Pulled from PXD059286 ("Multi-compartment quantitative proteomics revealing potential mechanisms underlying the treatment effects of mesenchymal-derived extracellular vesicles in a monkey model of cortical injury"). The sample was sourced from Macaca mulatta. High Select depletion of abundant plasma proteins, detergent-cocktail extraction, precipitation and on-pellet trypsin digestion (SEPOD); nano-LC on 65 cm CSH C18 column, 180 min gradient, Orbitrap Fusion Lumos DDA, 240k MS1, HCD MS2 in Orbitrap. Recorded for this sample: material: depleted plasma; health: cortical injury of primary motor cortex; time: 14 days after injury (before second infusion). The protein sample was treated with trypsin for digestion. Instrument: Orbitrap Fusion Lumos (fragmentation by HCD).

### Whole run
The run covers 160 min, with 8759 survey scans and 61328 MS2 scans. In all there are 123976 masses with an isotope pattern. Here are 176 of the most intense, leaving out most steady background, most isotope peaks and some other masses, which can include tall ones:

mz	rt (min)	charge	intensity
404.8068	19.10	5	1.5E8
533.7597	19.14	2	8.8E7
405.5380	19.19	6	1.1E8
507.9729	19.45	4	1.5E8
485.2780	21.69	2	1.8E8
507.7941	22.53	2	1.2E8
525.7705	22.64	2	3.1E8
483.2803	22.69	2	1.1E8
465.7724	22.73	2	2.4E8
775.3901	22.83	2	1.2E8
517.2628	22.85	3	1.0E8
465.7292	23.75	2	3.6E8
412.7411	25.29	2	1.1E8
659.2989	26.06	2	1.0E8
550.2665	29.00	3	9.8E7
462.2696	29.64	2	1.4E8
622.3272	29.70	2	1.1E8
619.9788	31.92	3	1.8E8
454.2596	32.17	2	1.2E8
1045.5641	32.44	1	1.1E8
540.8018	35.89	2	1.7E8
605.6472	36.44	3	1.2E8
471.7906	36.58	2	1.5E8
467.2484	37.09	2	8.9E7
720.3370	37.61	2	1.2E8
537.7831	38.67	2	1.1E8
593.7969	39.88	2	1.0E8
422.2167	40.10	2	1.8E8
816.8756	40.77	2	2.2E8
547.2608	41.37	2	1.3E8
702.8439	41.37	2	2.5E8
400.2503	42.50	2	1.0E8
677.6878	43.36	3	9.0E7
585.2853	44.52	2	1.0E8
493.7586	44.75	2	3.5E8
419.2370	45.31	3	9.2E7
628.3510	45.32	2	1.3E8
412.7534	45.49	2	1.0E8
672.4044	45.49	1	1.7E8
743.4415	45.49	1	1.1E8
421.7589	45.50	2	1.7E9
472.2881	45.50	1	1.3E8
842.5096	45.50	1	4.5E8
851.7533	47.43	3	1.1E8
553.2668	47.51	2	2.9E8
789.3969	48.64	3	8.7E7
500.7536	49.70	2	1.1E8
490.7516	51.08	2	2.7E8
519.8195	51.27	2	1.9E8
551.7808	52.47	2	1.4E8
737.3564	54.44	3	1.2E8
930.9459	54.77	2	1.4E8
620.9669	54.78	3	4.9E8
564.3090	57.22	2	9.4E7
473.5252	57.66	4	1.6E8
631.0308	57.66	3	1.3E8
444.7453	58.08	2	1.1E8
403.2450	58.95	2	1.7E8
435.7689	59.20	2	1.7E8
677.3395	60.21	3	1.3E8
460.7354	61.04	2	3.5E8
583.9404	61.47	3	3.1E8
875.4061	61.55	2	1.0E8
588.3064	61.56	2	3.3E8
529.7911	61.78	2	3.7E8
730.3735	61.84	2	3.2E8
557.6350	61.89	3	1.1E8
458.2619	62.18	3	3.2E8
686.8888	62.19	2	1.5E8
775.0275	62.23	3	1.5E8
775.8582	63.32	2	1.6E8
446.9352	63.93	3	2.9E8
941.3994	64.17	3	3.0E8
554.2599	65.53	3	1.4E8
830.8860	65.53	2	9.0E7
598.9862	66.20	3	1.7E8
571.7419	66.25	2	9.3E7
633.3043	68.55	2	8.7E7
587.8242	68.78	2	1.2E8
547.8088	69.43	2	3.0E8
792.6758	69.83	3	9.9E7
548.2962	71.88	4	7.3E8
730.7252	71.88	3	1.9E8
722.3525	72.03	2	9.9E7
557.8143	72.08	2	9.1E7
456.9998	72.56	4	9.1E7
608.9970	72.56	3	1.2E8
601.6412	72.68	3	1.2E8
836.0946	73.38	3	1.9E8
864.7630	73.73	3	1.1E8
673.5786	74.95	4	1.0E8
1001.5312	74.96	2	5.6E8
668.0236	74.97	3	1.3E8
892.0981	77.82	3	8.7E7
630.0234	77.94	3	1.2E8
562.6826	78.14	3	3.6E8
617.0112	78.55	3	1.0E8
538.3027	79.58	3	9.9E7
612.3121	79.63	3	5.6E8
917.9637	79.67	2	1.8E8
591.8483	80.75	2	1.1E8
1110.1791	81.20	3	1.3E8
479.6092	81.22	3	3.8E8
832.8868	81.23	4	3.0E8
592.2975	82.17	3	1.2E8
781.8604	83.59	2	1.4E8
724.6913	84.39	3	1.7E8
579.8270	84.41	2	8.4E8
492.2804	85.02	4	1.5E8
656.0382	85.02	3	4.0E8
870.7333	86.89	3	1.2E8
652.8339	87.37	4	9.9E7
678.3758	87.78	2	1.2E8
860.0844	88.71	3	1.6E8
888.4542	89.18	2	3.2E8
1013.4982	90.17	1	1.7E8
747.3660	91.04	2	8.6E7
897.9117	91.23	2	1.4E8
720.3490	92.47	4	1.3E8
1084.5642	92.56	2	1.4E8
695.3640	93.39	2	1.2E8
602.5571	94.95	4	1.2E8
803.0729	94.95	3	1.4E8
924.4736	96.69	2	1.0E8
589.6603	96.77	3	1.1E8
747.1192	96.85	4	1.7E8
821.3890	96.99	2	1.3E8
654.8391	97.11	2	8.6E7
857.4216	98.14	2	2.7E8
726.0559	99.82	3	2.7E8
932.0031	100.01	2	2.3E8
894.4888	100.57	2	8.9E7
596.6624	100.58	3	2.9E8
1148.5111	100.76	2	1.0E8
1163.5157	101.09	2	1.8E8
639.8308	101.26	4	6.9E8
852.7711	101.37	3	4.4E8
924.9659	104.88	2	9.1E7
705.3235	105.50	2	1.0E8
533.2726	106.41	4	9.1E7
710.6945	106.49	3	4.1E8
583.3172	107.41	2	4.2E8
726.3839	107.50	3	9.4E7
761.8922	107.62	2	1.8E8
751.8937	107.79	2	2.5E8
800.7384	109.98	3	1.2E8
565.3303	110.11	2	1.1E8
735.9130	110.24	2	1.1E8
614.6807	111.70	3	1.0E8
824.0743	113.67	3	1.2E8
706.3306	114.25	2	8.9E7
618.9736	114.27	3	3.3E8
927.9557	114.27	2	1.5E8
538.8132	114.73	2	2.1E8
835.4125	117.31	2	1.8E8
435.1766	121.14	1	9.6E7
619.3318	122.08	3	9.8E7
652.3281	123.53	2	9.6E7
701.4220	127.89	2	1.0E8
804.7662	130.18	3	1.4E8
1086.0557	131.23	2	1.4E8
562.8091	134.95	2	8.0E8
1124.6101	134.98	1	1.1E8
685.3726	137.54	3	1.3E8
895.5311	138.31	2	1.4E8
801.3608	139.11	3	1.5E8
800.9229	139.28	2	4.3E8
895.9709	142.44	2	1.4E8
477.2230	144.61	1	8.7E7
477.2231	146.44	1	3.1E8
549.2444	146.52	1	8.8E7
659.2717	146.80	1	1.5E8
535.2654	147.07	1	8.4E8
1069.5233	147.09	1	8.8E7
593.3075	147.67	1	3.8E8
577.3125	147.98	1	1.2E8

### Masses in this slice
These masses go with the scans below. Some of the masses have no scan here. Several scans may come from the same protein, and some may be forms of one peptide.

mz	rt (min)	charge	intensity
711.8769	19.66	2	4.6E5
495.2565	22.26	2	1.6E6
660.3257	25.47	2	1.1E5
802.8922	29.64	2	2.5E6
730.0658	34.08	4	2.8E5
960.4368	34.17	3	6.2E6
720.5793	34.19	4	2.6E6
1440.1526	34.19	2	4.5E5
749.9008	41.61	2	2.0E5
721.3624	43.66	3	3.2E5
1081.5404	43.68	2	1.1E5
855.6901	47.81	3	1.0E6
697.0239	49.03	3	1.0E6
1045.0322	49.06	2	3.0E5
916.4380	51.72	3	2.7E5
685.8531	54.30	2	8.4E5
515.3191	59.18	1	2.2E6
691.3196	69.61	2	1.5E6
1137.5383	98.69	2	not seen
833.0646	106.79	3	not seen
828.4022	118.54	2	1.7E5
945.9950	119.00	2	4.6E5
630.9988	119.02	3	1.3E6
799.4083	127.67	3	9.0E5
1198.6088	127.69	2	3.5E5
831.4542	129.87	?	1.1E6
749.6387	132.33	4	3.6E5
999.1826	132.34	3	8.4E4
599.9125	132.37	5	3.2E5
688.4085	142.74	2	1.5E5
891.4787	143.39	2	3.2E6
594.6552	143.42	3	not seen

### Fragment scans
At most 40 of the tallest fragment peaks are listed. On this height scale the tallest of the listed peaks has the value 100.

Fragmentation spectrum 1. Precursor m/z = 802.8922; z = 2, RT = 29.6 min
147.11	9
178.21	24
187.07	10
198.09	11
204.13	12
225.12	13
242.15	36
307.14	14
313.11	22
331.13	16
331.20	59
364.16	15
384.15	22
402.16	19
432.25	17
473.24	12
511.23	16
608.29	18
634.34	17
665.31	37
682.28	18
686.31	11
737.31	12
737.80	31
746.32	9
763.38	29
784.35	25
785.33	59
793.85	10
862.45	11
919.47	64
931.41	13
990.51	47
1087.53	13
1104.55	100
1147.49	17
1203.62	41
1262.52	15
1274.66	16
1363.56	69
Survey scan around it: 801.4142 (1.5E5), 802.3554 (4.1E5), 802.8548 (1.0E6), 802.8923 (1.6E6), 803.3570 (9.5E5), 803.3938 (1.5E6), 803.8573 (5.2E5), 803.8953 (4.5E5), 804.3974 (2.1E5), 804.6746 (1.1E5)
Best candidate: ADGSAVNAGVETTTPSK, probability 99%
Protein: Ig-like domain-containing protein (F7DKI0)
Ion assignments: 147.11 (y1) | 187.07 (b2) | 313.11 (b4-H2O) | 331.13 (b4) | 331.20 (y3) | 384.15 (b5-H2O) | 402.16 (b5) | 432.25 (y4) | 634.34 (y6) | 686.31 (b8) | 763.38 (y7) | 862.45 (y8) | 919.47 (y9) | 990.51 (y10) | 1087.53 (y11-NH3) | 1104.55 (y11) | 1203.62 (y12) | 1274.66 (y13)
Another precursor seems to contribute: IQTDSEEHGPFC(cam)GK (2+), giving 204.13 (y2) | 242.15 (b2) | 364.16 (y3) | 511.23 (y4) | 608.29 (y5) | 665.31 (y6) | 931.41 (y8) | 1147.49 (y10) | 1262.52 (y11) | 1363.56 (y12)

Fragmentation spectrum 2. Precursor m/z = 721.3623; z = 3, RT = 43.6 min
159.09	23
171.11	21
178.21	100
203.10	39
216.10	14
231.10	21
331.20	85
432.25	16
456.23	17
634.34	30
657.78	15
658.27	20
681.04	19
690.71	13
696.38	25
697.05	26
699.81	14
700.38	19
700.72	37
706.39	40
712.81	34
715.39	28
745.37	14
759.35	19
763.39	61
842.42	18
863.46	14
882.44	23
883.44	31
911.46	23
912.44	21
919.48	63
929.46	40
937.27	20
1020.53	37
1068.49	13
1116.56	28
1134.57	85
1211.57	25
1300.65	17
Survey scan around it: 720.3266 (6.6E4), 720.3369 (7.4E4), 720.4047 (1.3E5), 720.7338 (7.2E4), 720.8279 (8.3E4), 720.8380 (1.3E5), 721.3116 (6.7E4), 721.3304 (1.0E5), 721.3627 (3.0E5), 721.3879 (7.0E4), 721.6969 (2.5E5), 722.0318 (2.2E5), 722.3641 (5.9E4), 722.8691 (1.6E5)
Best candidate: VAWKADGNSVNTGVETTTPSK, probability 99%
Protein: a variant or close relative of Ig-like domain-containing protein (F7DKI0)
Ion assignments: 159.09 (W immonium) | 171.11 (b2) | 203.10 (int. TT) | 216.10 (int. NT) | 231.10 (int. ET) | 331.20 (y3) | 432.25 (y4) | 456.23 (b9-H2O 2+) | 634.34 (y6) | 745.37 (y7-H2O) | 763.39 (y7) | 842.42 (b8) | 911.46 (b9-H2O) | 912.44 (b9-NH3) | 919.48 (y9) | 929.46 (b9) | 1020.53 (y10) | 1116.56 (y11-H2O) | 1134.57 (y11) | 1300.65 (b13)

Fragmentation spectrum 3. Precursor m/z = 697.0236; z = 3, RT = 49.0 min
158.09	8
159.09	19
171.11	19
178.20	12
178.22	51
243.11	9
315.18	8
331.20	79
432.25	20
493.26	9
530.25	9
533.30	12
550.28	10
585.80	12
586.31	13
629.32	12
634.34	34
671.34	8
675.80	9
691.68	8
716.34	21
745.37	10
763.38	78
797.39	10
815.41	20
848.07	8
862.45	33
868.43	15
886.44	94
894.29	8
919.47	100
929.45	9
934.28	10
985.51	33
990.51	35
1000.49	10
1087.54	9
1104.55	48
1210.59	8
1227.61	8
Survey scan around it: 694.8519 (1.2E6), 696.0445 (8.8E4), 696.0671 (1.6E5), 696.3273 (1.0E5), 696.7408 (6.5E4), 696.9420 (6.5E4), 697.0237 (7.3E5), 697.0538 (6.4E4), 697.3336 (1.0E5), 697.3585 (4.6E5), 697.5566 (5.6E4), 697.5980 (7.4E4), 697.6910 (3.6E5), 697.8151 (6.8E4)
Compared with scan 1, the neutral mass is about 484.28 Da heavier. Shared peaks include scan 1's y3, y4, y6, y7, y8, y9, y10 and y11. Shifted by that mass: that scan's b4 to 815.41 (b8 here), b5 to 886.44 (b9 here).
Best candidate: VAWKADGSAVNAGVETTTPSK, probability 99%
Protein: Ig-like domain-containing protein (F7DKI0)
Ion assignments: 159.09 (W immonium) | 171.11 (b2) | 243.11 (int. NAG) | 331.20 (y3) | 432.25 (y4) | 493.26 (b10 2+) | 533.30 (y5) | 550.28 (b11 2+) | 585.80 (b12 2+) | 629.32 (y13-NH3 2+) | 634.34 (y6) | 745.37 (y7-H2O) | 763.38 (y7) | 797.39 (b8-H2O) | 815.41 (b8) | 862.45 (y8) | 868.43 (b9-H2O) | 886.44 (b9) | 919.47 (y9) | 985.51 (b10) | 990.51 (y10) | 1087.54 (y11-NH3) | 1104.55 (y11) | 1210.59 (b13-NH3) | 1227.61 (b13)

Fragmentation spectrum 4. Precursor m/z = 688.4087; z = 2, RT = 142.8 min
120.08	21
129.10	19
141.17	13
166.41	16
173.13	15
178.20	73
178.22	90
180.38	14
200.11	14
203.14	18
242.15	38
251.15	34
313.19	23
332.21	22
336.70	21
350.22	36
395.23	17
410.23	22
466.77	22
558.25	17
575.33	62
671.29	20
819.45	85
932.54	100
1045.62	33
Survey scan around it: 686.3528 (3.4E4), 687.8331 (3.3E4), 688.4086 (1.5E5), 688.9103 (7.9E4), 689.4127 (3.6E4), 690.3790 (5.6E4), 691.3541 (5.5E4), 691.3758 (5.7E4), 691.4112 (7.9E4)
Best candidate: TTKLMLNAKSIR, probability 70%
Protein: Aspartoacylase (ASPA, A0A5F8AA29), if the peptide is right
Ion assignments: 313.19 (b3-H2O) | 466.77 (y8 2+) | 575.33 (b5) | 932.54 (y8) | 1045.62 (y9)

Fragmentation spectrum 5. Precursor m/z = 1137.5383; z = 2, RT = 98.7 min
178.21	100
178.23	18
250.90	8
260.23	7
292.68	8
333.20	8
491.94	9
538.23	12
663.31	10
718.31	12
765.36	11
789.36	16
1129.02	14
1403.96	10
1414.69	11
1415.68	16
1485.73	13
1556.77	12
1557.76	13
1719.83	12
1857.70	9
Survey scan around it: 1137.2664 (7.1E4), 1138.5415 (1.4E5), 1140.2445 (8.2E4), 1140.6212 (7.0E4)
Best candidate: (pyro)-QSNNKYAASSYLSLTSDQWK, probability 90%
Protein: Ig-like domain-containing protein (F7DKI0)
Ion assignments: 333.20 (y2) | 538.23 (b5-NH3) | 663.31 (y5) | 718.31 (b6) | 789.36 (b7) | 1129.02 (prec-NH3 2+) | 1414.69 (y12) | 1485.73 (y13) | 1556.77 (y14) | 1557.76 (y14 isotope) | 1719.83 (y15)

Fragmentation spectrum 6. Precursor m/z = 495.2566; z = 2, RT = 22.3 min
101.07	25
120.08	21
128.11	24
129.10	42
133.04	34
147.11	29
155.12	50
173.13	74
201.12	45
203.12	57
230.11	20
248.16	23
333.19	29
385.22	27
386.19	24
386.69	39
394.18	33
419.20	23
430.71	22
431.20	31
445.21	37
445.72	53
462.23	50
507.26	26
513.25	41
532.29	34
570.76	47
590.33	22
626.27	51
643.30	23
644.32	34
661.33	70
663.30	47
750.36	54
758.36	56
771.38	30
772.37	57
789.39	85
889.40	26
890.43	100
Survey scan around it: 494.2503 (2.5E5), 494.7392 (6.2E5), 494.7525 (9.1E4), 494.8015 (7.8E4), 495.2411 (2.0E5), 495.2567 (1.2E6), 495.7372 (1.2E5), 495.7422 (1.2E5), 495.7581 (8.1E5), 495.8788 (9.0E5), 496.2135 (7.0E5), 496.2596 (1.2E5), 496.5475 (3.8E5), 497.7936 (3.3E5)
Best candidate: VTQEFHTK, probability 99%
Protein: Apolipoprotein B-100 (APOB, F7CEU1)
Ion assignments: 101.07 (Q immonium) | 120.08 (F immonium) | 129.10 (y1-H2O) | 147.11 (y1) | 173.13 (a2) | 201.12 (b2) | 230.11 (int. TQ) | 248.16 (y2) | 385.22 (y3) | 386.19 (y6-H2O 2+) | 386.69 (y6-NH3 2+) | 445.72 (y7 2+) | 532.29 (y4) | 661.33 (y5) | 771.38 (y6-H2O) | 789.39 (y6) | 890.43 (y7)
Another precursor seems to contribute: VMNHIC(cam)SK (2+), giving 394.18 (y3) | 507.26 (y4) | 644.32 (y5) | 758.36 (y6) | 889.40 (y7)

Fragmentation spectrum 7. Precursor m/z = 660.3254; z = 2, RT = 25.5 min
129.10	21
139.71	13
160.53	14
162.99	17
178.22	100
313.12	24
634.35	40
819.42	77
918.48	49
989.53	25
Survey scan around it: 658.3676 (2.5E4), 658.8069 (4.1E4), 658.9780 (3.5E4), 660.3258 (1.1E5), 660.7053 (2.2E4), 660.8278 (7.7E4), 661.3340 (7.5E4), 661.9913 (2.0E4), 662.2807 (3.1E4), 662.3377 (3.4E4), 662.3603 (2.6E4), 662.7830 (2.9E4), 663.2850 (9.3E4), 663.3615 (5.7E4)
Best candidate: ADGSAVNAGVETTK, probability 90%
Protein: a variant or close relative of Ig-like domain-containing protein (F7DKI0)
Ion assignments: 129.10 (y1-H2O) | 313.12 (b4-H2O) | 634.35 (y6) | 819.42 (y8) | 918.48 (y9) | 989.53 (y10)

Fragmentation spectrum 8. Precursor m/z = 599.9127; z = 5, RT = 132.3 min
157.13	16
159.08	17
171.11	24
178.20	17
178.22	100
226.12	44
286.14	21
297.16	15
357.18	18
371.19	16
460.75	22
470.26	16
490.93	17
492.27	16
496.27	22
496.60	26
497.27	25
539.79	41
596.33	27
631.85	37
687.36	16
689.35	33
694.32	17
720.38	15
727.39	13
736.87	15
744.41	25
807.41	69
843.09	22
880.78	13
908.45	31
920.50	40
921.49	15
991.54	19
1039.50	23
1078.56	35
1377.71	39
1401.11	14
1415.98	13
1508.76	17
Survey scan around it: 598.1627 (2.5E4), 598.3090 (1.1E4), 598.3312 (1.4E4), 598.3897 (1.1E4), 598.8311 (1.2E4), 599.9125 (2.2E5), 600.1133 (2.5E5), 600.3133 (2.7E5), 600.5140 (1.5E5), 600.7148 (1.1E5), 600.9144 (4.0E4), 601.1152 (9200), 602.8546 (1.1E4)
Best candidate: VADALTLAVGHVDDMPQALSALSDLHAHK, probability 99%
Protein: Hemoglobin subunit alpha (HBA1, I2CVH9) (or a close relative)
Ion assignments: 159.08 (int. SA) | 171.11 (b2) | 226.12 (int. PQ) | 286.14 (b3) | 297.16 (int. PQA) | 357.18 (b4) | 371.19 (int. ADAL) | 460.75 (y8 2+) | 470.26 (b5) | 492.27 (y4) | 496.27 (y9 2+) | 496.60 (y14 3+) | 497.27 (int. PQALS) | 539.79 (y10 2+) | 596.33 (y11 2+) | 631.85 (b13 2+) | 687.36 (y13-NH3 2+) | 689.35 (b14 2+) | 720.38 (y6) | 744.41 (y14 2+) | 807.41 (y7) | 920.50 (y8) | 991.54 (y9) | 1078.56 (y10) | 1377.71 (b14) | 1508.76 (b15)

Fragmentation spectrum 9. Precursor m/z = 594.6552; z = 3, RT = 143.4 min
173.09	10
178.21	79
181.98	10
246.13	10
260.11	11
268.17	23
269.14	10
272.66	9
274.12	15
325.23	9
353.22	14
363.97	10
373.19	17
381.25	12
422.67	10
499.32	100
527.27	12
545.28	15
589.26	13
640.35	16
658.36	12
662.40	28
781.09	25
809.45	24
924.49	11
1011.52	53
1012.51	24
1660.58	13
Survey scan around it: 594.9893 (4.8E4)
Best candidate: ATLVC(cam)LISDFYPGVVK, probability 99%
Protein: Ig-like domain-containing protein (F7DKI0)
Ion assignments: 173.09 (b2) | 246.13 (int. C(cam)L-CO) | 260.11 (int. VC(cam)) | 268.17 (b3-H2O) | 274.12 (int. C(cam)L) | 353.22 (int. PGVV) | 373.19 (int. LVC(cam)) | 499.32 (y5) | 527.27 (b5-H2O) | 545.28 (b5) | 640.35 (b6-H2O) | 658.36 (b6) | 662.40 (y6) | 809.45 (y7) | 924.49 (y8) | 1011.52 (y9)

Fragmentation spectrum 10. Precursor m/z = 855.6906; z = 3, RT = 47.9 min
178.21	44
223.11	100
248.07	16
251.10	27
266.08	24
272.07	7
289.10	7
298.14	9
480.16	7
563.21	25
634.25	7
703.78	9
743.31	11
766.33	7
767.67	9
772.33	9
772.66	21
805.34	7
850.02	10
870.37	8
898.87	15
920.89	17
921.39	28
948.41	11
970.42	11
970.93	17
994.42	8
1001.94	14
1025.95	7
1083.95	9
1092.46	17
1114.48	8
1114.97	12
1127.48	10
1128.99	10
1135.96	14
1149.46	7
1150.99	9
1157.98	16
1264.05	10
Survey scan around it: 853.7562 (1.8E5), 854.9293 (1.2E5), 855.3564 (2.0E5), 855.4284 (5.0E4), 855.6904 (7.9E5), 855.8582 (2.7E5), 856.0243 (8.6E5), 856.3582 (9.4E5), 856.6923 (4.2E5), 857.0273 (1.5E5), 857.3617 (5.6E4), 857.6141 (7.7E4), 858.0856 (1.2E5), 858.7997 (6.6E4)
Best candidate: SYSC(cam)QVTHEGSTVEKTVAPAEC(cam)S with a calcium ion in place of two protons (+37.947 Da); the site is not settled, probability 40%
Protein: Ig-like domain-containing protein (F7DKI0), if the peptide is right
Ion assignments: 223.11 (a2) | 248.07 (y2-H2O) | 251.10 (b2) | 266.08 (y2) | 289.10 (int. C(cam)Q) | 298.14 (int. PAE) | 480.16 (b4-H2O) | 563.21 (y5) | 634.25 (y6) | 743.31 (y20 3+) | 772.33 (y21 3+) | 772.66 (y21 3+ isotope) | 850.02 (prec-NH3 3+) | 870.37 (y16 2+) | 920.89 (y17 2+) | 921.39 (y17 2+ isotope) | 970.42 (y18 2+) | 970.93 (y18 2+ isotope) | 1001.94 (b18 2+) | 1025.95 (y19-NH3 2+) | 1092.46 (b9) | 1114.48 (y20 2+) | 1149.46 (b10) | 1157.98 (y21 2+)

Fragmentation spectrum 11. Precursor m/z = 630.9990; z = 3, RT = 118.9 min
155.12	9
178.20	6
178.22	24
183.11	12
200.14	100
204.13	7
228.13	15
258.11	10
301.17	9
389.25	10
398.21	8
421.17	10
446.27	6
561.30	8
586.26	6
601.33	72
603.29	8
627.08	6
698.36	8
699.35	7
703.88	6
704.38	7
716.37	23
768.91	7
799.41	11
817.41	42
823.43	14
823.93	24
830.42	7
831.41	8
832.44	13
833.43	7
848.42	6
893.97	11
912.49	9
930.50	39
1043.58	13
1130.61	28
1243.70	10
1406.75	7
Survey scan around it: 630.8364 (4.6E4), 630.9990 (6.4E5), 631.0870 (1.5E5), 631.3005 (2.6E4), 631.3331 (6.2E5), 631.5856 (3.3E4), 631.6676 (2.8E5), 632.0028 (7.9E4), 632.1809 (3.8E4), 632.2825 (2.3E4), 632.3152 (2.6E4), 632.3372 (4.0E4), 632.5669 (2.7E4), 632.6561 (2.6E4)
Best candidate: NIQEYLSILTDPDGKGK, probability 99%
Protein: Apolipoprotein B-100 (APOB, F7CEU1)
Ion assignments: 200.14 (a2) | 204.13 (y2) | 228.13 (b2) | 258.11 (int. QE) | 301.17 (y6 2+) | 389.25 (y4) | 398.21 (int. PDGK) | 421.17 (int. QEY) | 601.33 (y6) | 698.36 (y7-H2O) | 699.35 (y7-NH3) | 703.88 (y13 2+) | 704.38 (y13 2+ isotope) | 716.37 (y7) | 799.41 (y8-H2O) | 817.41 (y8) | 823.43 (y15-H2O 2+) | 823.93 (y15-NH3 2+) | 830.42 (b7-H2O) | 831.41 (b7-NH3) | 832.44 (y15 2+) | 848.42 (b7) | 912.49 (y9-H2O) | 930.50 (y9) | 1043.58 (y10) | 1130.61 (y11) | 1243.70 (y12) | 1406.75 (y13)

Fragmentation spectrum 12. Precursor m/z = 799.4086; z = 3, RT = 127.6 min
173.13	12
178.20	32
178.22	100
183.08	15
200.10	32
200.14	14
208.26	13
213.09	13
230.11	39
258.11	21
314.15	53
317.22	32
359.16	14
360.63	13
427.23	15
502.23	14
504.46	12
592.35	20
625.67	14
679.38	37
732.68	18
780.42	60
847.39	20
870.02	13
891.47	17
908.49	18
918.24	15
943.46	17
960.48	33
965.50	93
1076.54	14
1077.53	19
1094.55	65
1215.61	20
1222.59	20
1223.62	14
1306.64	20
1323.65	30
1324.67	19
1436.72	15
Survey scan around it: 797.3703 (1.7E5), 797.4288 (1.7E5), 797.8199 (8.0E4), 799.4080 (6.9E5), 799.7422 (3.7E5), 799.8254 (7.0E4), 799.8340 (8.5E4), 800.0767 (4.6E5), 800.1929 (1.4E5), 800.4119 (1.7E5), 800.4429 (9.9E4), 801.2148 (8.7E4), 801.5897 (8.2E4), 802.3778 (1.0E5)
Best candidate: AQNLYQELLTQEGQTSFQGLK, probability 99%
Protein: Apolipoprotein B-100 (APOB, F7CEU1)
Ion assignments: 183.08 (b2-NH3) | 200.10 (b2) | 230.11 (int. TQ) | 258.11 (int. QE) | 314.15 (b3) | 317.22 (y3) | 359.16 (int. TQE) | 427.23 (b4) | 592.35 (y5) | 679.38 (y6) | 780.42 (y7) | 847.39 (b7) | 891.47 (y8-NH3) | 908.49 (y8) | 943.46 (b8-NH3) | 960.48 (b8) | 965.50 (y9) | 1076.54 (y10-H2O) | 1077.53 (y10-NH3) | 1094.55 (y10) | 1222.59 (y11) | 1306.64 (y12-NH3) | 1323.65 (y12) | 1436.72 (y13)

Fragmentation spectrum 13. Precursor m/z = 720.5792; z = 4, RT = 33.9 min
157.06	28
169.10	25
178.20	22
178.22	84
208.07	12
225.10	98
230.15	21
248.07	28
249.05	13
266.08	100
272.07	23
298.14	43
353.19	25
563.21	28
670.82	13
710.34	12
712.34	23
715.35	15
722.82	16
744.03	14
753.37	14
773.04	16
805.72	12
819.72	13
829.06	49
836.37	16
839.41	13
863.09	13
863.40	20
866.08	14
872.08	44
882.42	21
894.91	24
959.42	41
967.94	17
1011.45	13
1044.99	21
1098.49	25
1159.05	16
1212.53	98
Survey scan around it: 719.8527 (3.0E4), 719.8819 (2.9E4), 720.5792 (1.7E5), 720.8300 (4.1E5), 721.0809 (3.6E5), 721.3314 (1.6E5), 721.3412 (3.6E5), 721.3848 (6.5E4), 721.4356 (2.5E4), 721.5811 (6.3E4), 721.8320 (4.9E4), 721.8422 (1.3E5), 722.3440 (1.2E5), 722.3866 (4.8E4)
Best candidate: SHKSYSC(cam)QVTHEGSTVEKTVAPAEC(cam)S, probability 90%
Protein: Ig-like domain-containing protein (F7DKI0)
Ion assignments: 169.10 (int. AP) | 225.10 (b2) | 248.07 (y2-H2O) | 266.08 (y2) | 298.14 (int. PAE) | 353.19 (b3) | 563.21 (y5) | 722.82 (b12 2+) | 773.04 (b21 3+) | 829.06 (b23 3+) | 836.37 (b15-H2O 2+) | 872.08 (b24 3+) | 894.91 (b16 2+) | 959.42 (b17 2+) | 1159.05 (b21 2+)
Another precursor seems to contribute: TKNSEEFAAAMSR (2+), giving 230.15 (b2) | 753.37 (y7) | 882.42 (y8) | 1011.45 (y9) | 1098.49 (y10) | 1212.53 (y11)

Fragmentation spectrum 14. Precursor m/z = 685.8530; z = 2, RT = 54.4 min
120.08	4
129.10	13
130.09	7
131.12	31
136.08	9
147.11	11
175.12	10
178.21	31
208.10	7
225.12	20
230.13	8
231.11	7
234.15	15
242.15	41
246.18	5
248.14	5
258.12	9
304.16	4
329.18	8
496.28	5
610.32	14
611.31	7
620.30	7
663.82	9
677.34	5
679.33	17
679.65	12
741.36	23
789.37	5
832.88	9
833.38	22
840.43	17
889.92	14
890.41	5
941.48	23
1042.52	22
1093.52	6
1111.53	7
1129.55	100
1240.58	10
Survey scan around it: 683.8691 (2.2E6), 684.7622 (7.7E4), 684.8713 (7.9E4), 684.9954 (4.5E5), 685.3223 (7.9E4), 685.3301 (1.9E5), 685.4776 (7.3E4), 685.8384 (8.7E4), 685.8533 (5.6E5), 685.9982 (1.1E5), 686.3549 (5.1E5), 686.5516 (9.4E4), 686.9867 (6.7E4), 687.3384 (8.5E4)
Best candidate: LQSTTVMNSYVK, probability 99%
Protein: Apolipoprotein B-100 (APOB, F7CEU1)
Ion assignments: 129.10 (y1-H2O) | 130.09 (y1-NH3) | 136.08 (Y immonium) | 147.11 (y1) | 225.12 (b2-NH3) | 242.15 (b2) | 246.18 (y2) | 329.18 (b3) | 496.28 (y4) | 610.32 (y5) | 620.30 (y11-H2O 2+) | 677.34 (prec-NH3 2+) | 741.36 (y6) | 840.43 (y7) | 941.48 (y8) | 1042.52 (y9) | 1129.55 (y10) | 1240.58 (y11-NH3)

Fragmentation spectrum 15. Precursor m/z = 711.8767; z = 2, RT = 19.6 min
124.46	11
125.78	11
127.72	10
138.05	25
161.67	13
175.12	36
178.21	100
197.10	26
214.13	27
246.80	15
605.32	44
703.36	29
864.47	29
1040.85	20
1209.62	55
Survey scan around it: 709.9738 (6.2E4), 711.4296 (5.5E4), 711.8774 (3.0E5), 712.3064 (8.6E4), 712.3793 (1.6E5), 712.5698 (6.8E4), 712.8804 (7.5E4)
Best candidate: GRPPKAGAEPASER, probability 60%
Protein: Kininogen 1 (KNG1, A0A1D5RJ77), if the peptide is right
Ion assignments: 175.12 (y1) | 197.10 (b2-NH3) | 214.13 (b2) | 605.32 (y12 2+) | 703.36 (prec-NH3 2+) | 864.47 (b9) | 1209.62 (y12)

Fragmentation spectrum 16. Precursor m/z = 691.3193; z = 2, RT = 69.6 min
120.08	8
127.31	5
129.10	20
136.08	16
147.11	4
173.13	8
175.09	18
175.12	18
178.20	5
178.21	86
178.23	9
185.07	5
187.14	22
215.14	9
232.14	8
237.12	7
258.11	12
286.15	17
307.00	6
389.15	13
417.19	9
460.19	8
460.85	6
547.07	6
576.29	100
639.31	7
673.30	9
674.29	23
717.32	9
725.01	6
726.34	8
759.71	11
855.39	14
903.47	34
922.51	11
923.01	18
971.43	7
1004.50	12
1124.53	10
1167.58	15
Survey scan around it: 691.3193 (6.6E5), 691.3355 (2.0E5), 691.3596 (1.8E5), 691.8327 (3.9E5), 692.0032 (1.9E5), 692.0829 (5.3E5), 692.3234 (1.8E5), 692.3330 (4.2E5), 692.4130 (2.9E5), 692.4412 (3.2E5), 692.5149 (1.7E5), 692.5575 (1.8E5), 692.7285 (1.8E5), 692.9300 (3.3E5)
Best candidate: unknown

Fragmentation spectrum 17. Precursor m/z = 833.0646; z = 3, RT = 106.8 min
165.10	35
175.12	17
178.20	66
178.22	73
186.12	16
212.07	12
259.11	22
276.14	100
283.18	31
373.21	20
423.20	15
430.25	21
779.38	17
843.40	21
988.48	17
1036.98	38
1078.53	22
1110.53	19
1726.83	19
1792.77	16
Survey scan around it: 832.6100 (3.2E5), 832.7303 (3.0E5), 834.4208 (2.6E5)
Best candidate: FQFPGKPGTYTGEELC(cam)TM(ox)FIR as its M+2 isotope, probability 80%; or FQFPGKP(ox)GTYTGEELC(cam)TMFIR as its M+2 isotope, probability 5%
Protein: Apolipoprotein B-100 (APOB, F7CEU1)
Ion assignments (best match): 175.12 (y1) | 186.12 (int. GK) | 259.11 (b2-NH3) | 276.14 (b2) | 283.18 (int. PGK) | 423.20 (b3) | 779.38 (y6-CH4SO) | 843.40 (y6) | 988.48 (y17 2+) | 1036.98 (y18 2+) | 1078.53 (y19-CH4SO 2+) | 1110.53 (y19 2+)

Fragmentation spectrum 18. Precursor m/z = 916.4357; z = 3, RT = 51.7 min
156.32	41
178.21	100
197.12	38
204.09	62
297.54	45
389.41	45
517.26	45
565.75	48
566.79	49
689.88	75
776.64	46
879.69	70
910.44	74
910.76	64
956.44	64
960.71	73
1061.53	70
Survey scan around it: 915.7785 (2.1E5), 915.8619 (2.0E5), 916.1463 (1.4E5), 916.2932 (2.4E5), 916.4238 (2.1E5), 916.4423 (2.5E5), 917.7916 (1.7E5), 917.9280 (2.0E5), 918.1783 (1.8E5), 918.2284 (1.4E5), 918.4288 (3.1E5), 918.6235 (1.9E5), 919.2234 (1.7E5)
Best candidate: not identified

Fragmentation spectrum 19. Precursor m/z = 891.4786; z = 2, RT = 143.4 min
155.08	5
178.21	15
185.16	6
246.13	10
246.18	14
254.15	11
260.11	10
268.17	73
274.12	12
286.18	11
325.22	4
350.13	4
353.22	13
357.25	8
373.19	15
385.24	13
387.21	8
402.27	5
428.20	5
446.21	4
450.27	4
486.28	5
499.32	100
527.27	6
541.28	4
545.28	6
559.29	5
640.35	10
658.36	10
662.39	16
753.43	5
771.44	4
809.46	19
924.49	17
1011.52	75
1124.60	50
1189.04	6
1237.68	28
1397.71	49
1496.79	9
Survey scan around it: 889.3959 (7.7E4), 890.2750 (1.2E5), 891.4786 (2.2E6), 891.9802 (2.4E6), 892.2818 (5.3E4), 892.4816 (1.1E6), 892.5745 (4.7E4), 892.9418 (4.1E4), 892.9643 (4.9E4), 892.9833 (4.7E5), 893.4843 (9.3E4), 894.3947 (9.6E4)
Same neutral mass as scan 9, in a different charge state and at about the same time. Shared peaks include that scan's b5, b6, y5, y6, y7, y8 and y9.
Best candidate: ATLVC(cam)LISDFYPGVVK, probability 99%
Protein: Ig-like domain-containing protein (F7DKI0)
Ion assignments: 155.08 (b2-H2O) | 246.13 (int. C(cam)L-CO) | 246.18 (y2) | 254.15 (int. PGV) | 260.11 (int. VC(cam)) | 268.17 (b3-H2O) | 274.12 (int. C(cam)L) | 286.18 (b3) | 350.13 (int. SDF) | 353.22 (int. PGVV) | 357.25 (a4) | 373.19 (int. LVC(cam)) | 385.24 (b4) | 387.21 (int. C(cam)LI) | 402.27 (y4) | 486.28 (int. LVC(cam)L) | 499.32 (y5) | 527.27 (b5-H2O) | 545.28 (b5) | 640.35 (b6-H2O) | 658.36 (b6) | 662.39 (y6) | 753.43 (b7-H2O) | 771.44 (b7) | 809.46 (y7) | 924.49 (y8) | 1011.52 (y9) | 1124.60 (y10) | 1237.68 (y11) | 1397.71 (y12) | 1496.79 (y13)

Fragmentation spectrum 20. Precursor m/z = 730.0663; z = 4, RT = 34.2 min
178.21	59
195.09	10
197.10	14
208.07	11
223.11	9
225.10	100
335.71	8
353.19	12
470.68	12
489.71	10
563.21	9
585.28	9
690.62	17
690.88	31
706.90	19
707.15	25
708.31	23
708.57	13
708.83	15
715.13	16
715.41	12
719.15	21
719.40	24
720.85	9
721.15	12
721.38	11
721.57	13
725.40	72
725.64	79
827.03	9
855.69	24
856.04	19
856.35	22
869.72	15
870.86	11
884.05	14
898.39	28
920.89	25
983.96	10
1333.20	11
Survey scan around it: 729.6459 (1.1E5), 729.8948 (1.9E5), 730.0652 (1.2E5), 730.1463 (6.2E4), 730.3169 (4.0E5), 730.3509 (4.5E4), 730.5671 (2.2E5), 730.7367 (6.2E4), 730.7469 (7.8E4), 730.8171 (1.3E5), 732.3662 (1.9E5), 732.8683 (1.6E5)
Best candidate: SHKSYSC(cam)QVTHEGSTVEKTVAPAEC(cam)S with a calcium ion in place of two protons (+37.947 Da); the site is not settled, probability 40%
Protein: Ig-like domain-containing protein (F7DKI0), if the peptide is right
Ion assignments: 197.10 (a2) | 225.10 (b2) | 353.19 (b3) | 489.71 (b8 2+) | 563.21 (y5) | 585.28 (b5-H2O) | 708.31 (y25 4+) | 855.69 (y23 3+) | 898.39 (y24 3+) | 920.89 (y17 2+)

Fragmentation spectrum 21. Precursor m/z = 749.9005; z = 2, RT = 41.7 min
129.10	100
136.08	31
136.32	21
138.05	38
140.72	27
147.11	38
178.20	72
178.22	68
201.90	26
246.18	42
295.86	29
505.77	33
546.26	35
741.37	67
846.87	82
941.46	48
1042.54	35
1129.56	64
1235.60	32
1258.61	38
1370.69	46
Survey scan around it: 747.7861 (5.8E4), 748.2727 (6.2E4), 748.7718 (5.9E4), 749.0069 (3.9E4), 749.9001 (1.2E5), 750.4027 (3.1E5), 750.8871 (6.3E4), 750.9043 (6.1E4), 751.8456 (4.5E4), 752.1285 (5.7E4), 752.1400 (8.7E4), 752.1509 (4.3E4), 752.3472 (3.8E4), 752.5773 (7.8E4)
Compared with scan 14, the neutral mass is about 128.10 Da heavier. Shared peaks include that scan's y1, y2, y6, y8, y9 and y10.
Best candidate: KLQSTTVMNSYVK, probability 99%
Protein: Apolipoprotein B-100 (APOB, F7CEU1)
Ion assignments: 129.10 (y1-H2O) | 136.08 (Y immonium) | 147.11 (y1) | 246.18 (y2) | 741.37 (y6) | 941.46 (y8) | 1042.54 (y9) | 1129.56 (y10) | 1235.60 (b11-H2O) | 1370.69 (y12)

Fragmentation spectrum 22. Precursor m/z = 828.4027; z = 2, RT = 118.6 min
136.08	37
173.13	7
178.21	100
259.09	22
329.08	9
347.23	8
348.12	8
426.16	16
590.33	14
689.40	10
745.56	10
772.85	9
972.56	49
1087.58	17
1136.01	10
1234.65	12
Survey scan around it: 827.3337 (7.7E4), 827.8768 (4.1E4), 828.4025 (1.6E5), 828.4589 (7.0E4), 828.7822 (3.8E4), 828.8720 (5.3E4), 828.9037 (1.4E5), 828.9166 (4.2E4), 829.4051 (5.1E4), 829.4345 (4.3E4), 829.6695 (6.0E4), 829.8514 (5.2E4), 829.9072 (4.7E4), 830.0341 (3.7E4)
Best candidate: EEYFDPSVVGWTVK, probability 99%
Protein: Apolipoprotein B-100 (APOB, F7CEU1)
Ion assignments: 136.08 (Y immonium) | 259.09 (b2) | 347.23 (y3) | 426.16 (int. YFD) | 590.33 (y5) | 689.40 (y6) | 972.56 (y9) | 1087.58 (y10) | 1234.65 (y11)

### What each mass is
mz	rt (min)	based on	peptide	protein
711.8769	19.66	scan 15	GRPPKAGAEPASER (uncertain)	KNG1, if the peptide is right
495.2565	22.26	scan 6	VTQEFHTK	APOB
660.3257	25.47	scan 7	ADGSAVNAGVETTK	a variant or close relative of Ig-like domain-containing protein (F7DKI0)
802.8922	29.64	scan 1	ADGSAVNAGVETTTPSK	Ig-like domain-containing protein (F7DKI0)
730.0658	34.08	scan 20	SHKSYSC(cam)QVTHEGSTVEKTVAPAEC(cam)S + a calcium ion in place of two protons (+37.947 Da) (site open) (only a guess)	Ig-like domain-containing protein (F7DKI0), if the peptide is right
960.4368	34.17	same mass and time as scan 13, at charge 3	SHKSYSC(cam)QVTHEGSTVEKTVAPAEC(cam)S	Ig-like domain-containing protein (F7DKI0)
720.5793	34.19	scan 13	SHKSYSC(cam)QVTHEGSTVEKTVAPAEC(cam)S	Ig-like domain-containing protein (F7DKI0)
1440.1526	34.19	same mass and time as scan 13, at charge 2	SHKSYSC(cam)QVTHEGSTVEKTVAPAEC(cam)S	Ig-like domain-containing protein (F7DKI0)
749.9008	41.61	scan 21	KLQSTTVMNSYVK	APOB
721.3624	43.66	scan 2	VAWKADGNSVNTGVETTTPSK	a variant or close relative of Ig-like domain-containing protein (F7DKI0)
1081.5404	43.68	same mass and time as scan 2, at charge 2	VAWKADGNSVNTGVETTTPSK	a variant or close relative of Ig-like domain-containing protein (F7DKI0)
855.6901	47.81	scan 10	SYSC(cam)QVTHEGSTVEKTVAPAEC(cam)S and a calcium ion in place of two protons (+37.947 Da), position not fixed by the fragments (only a guess)	Ig-like domain-containing protein (F7DKI0), if the peptide is right
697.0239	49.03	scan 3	VAWKADGSAVNAGVETTTPSK	Ig-like domain-containing protein (F7DKI0)
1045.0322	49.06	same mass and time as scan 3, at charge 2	VAWKADGSAVNAGVETTTPSK	Ig-like domain-containing protein (F7DKI0)
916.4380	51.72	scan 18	no label	-
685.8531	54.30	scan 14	LQSTTVMNSYVK	APOB
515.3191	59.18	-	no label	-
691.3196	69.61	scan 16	no label	-
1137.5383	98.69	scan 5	(pyro)-QSNNKYAASSYLSLTSDQWK	Ig-like domain-containing protein (F7DKI0)
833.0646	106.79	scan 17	FQFPGKPGTYTGEELC(cam)TM(ox)FIR as its M+2 isotope (site uncertain)	APOB
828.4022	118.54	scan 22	EEYFDPSVVGWTVK	APOB
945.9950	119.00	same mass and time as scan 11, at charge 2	NIQEYLSILTDPDGKGK	APOB
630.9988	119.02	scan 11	NIQEYLSILTDPDGKGK	APOB
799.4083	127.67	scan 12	AQNLYQELLTQEGQTSFQGLK	APOB
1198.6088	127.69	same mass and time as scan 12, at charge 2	AQNLYQELLTQEGQTSFQGLK	APOB
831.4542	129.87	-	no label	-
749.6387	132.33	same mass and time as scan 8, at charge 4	VADALTLAVGHVDDMPQALSALSDLHAHK	HBA1 (or a close relative)
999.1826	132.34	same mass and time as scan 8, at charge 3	VADALTLAVGHVDDMPQALSALSDLHAHK	HBA1 (or a close relative)
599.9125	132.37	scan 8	VADALTLAVGHVDDMPQALSALSDLHAHK	HBA1 (or a close relative)
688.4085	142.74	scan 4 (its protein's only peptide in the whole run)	TTKLMLNAKSIR (uncertain)	ASPA, if the peptide is right (rests on one peptide)
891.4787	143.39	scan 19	ATLVC(cam)LISDFYPGVVK	Ig-like domain-containing protein (F7DKI0)
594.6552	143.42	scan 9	ATLVC(cam)LISDFYPGVVK	Ig-like domain-containing protein (F7DKI0)

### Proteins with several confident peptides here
- Scans 1, 2, 3, 5, 7, 9, 13 and 19: 7 peptides of Ig-like domain-containing protein (F7DKI0) or of its close relatives. Scans 10 and 20 may belong here too.
- Scans 6, 11, 12, 14, 17, 21 and 22: 7 peptides of Apolipoprotein B-100 (APOB, F7CEU1). These scans cover residues 4140-4160, 4170-4177, 4194-4214, 4378-4391, 4439-4455 and 4533-4545 of its 4555 residues.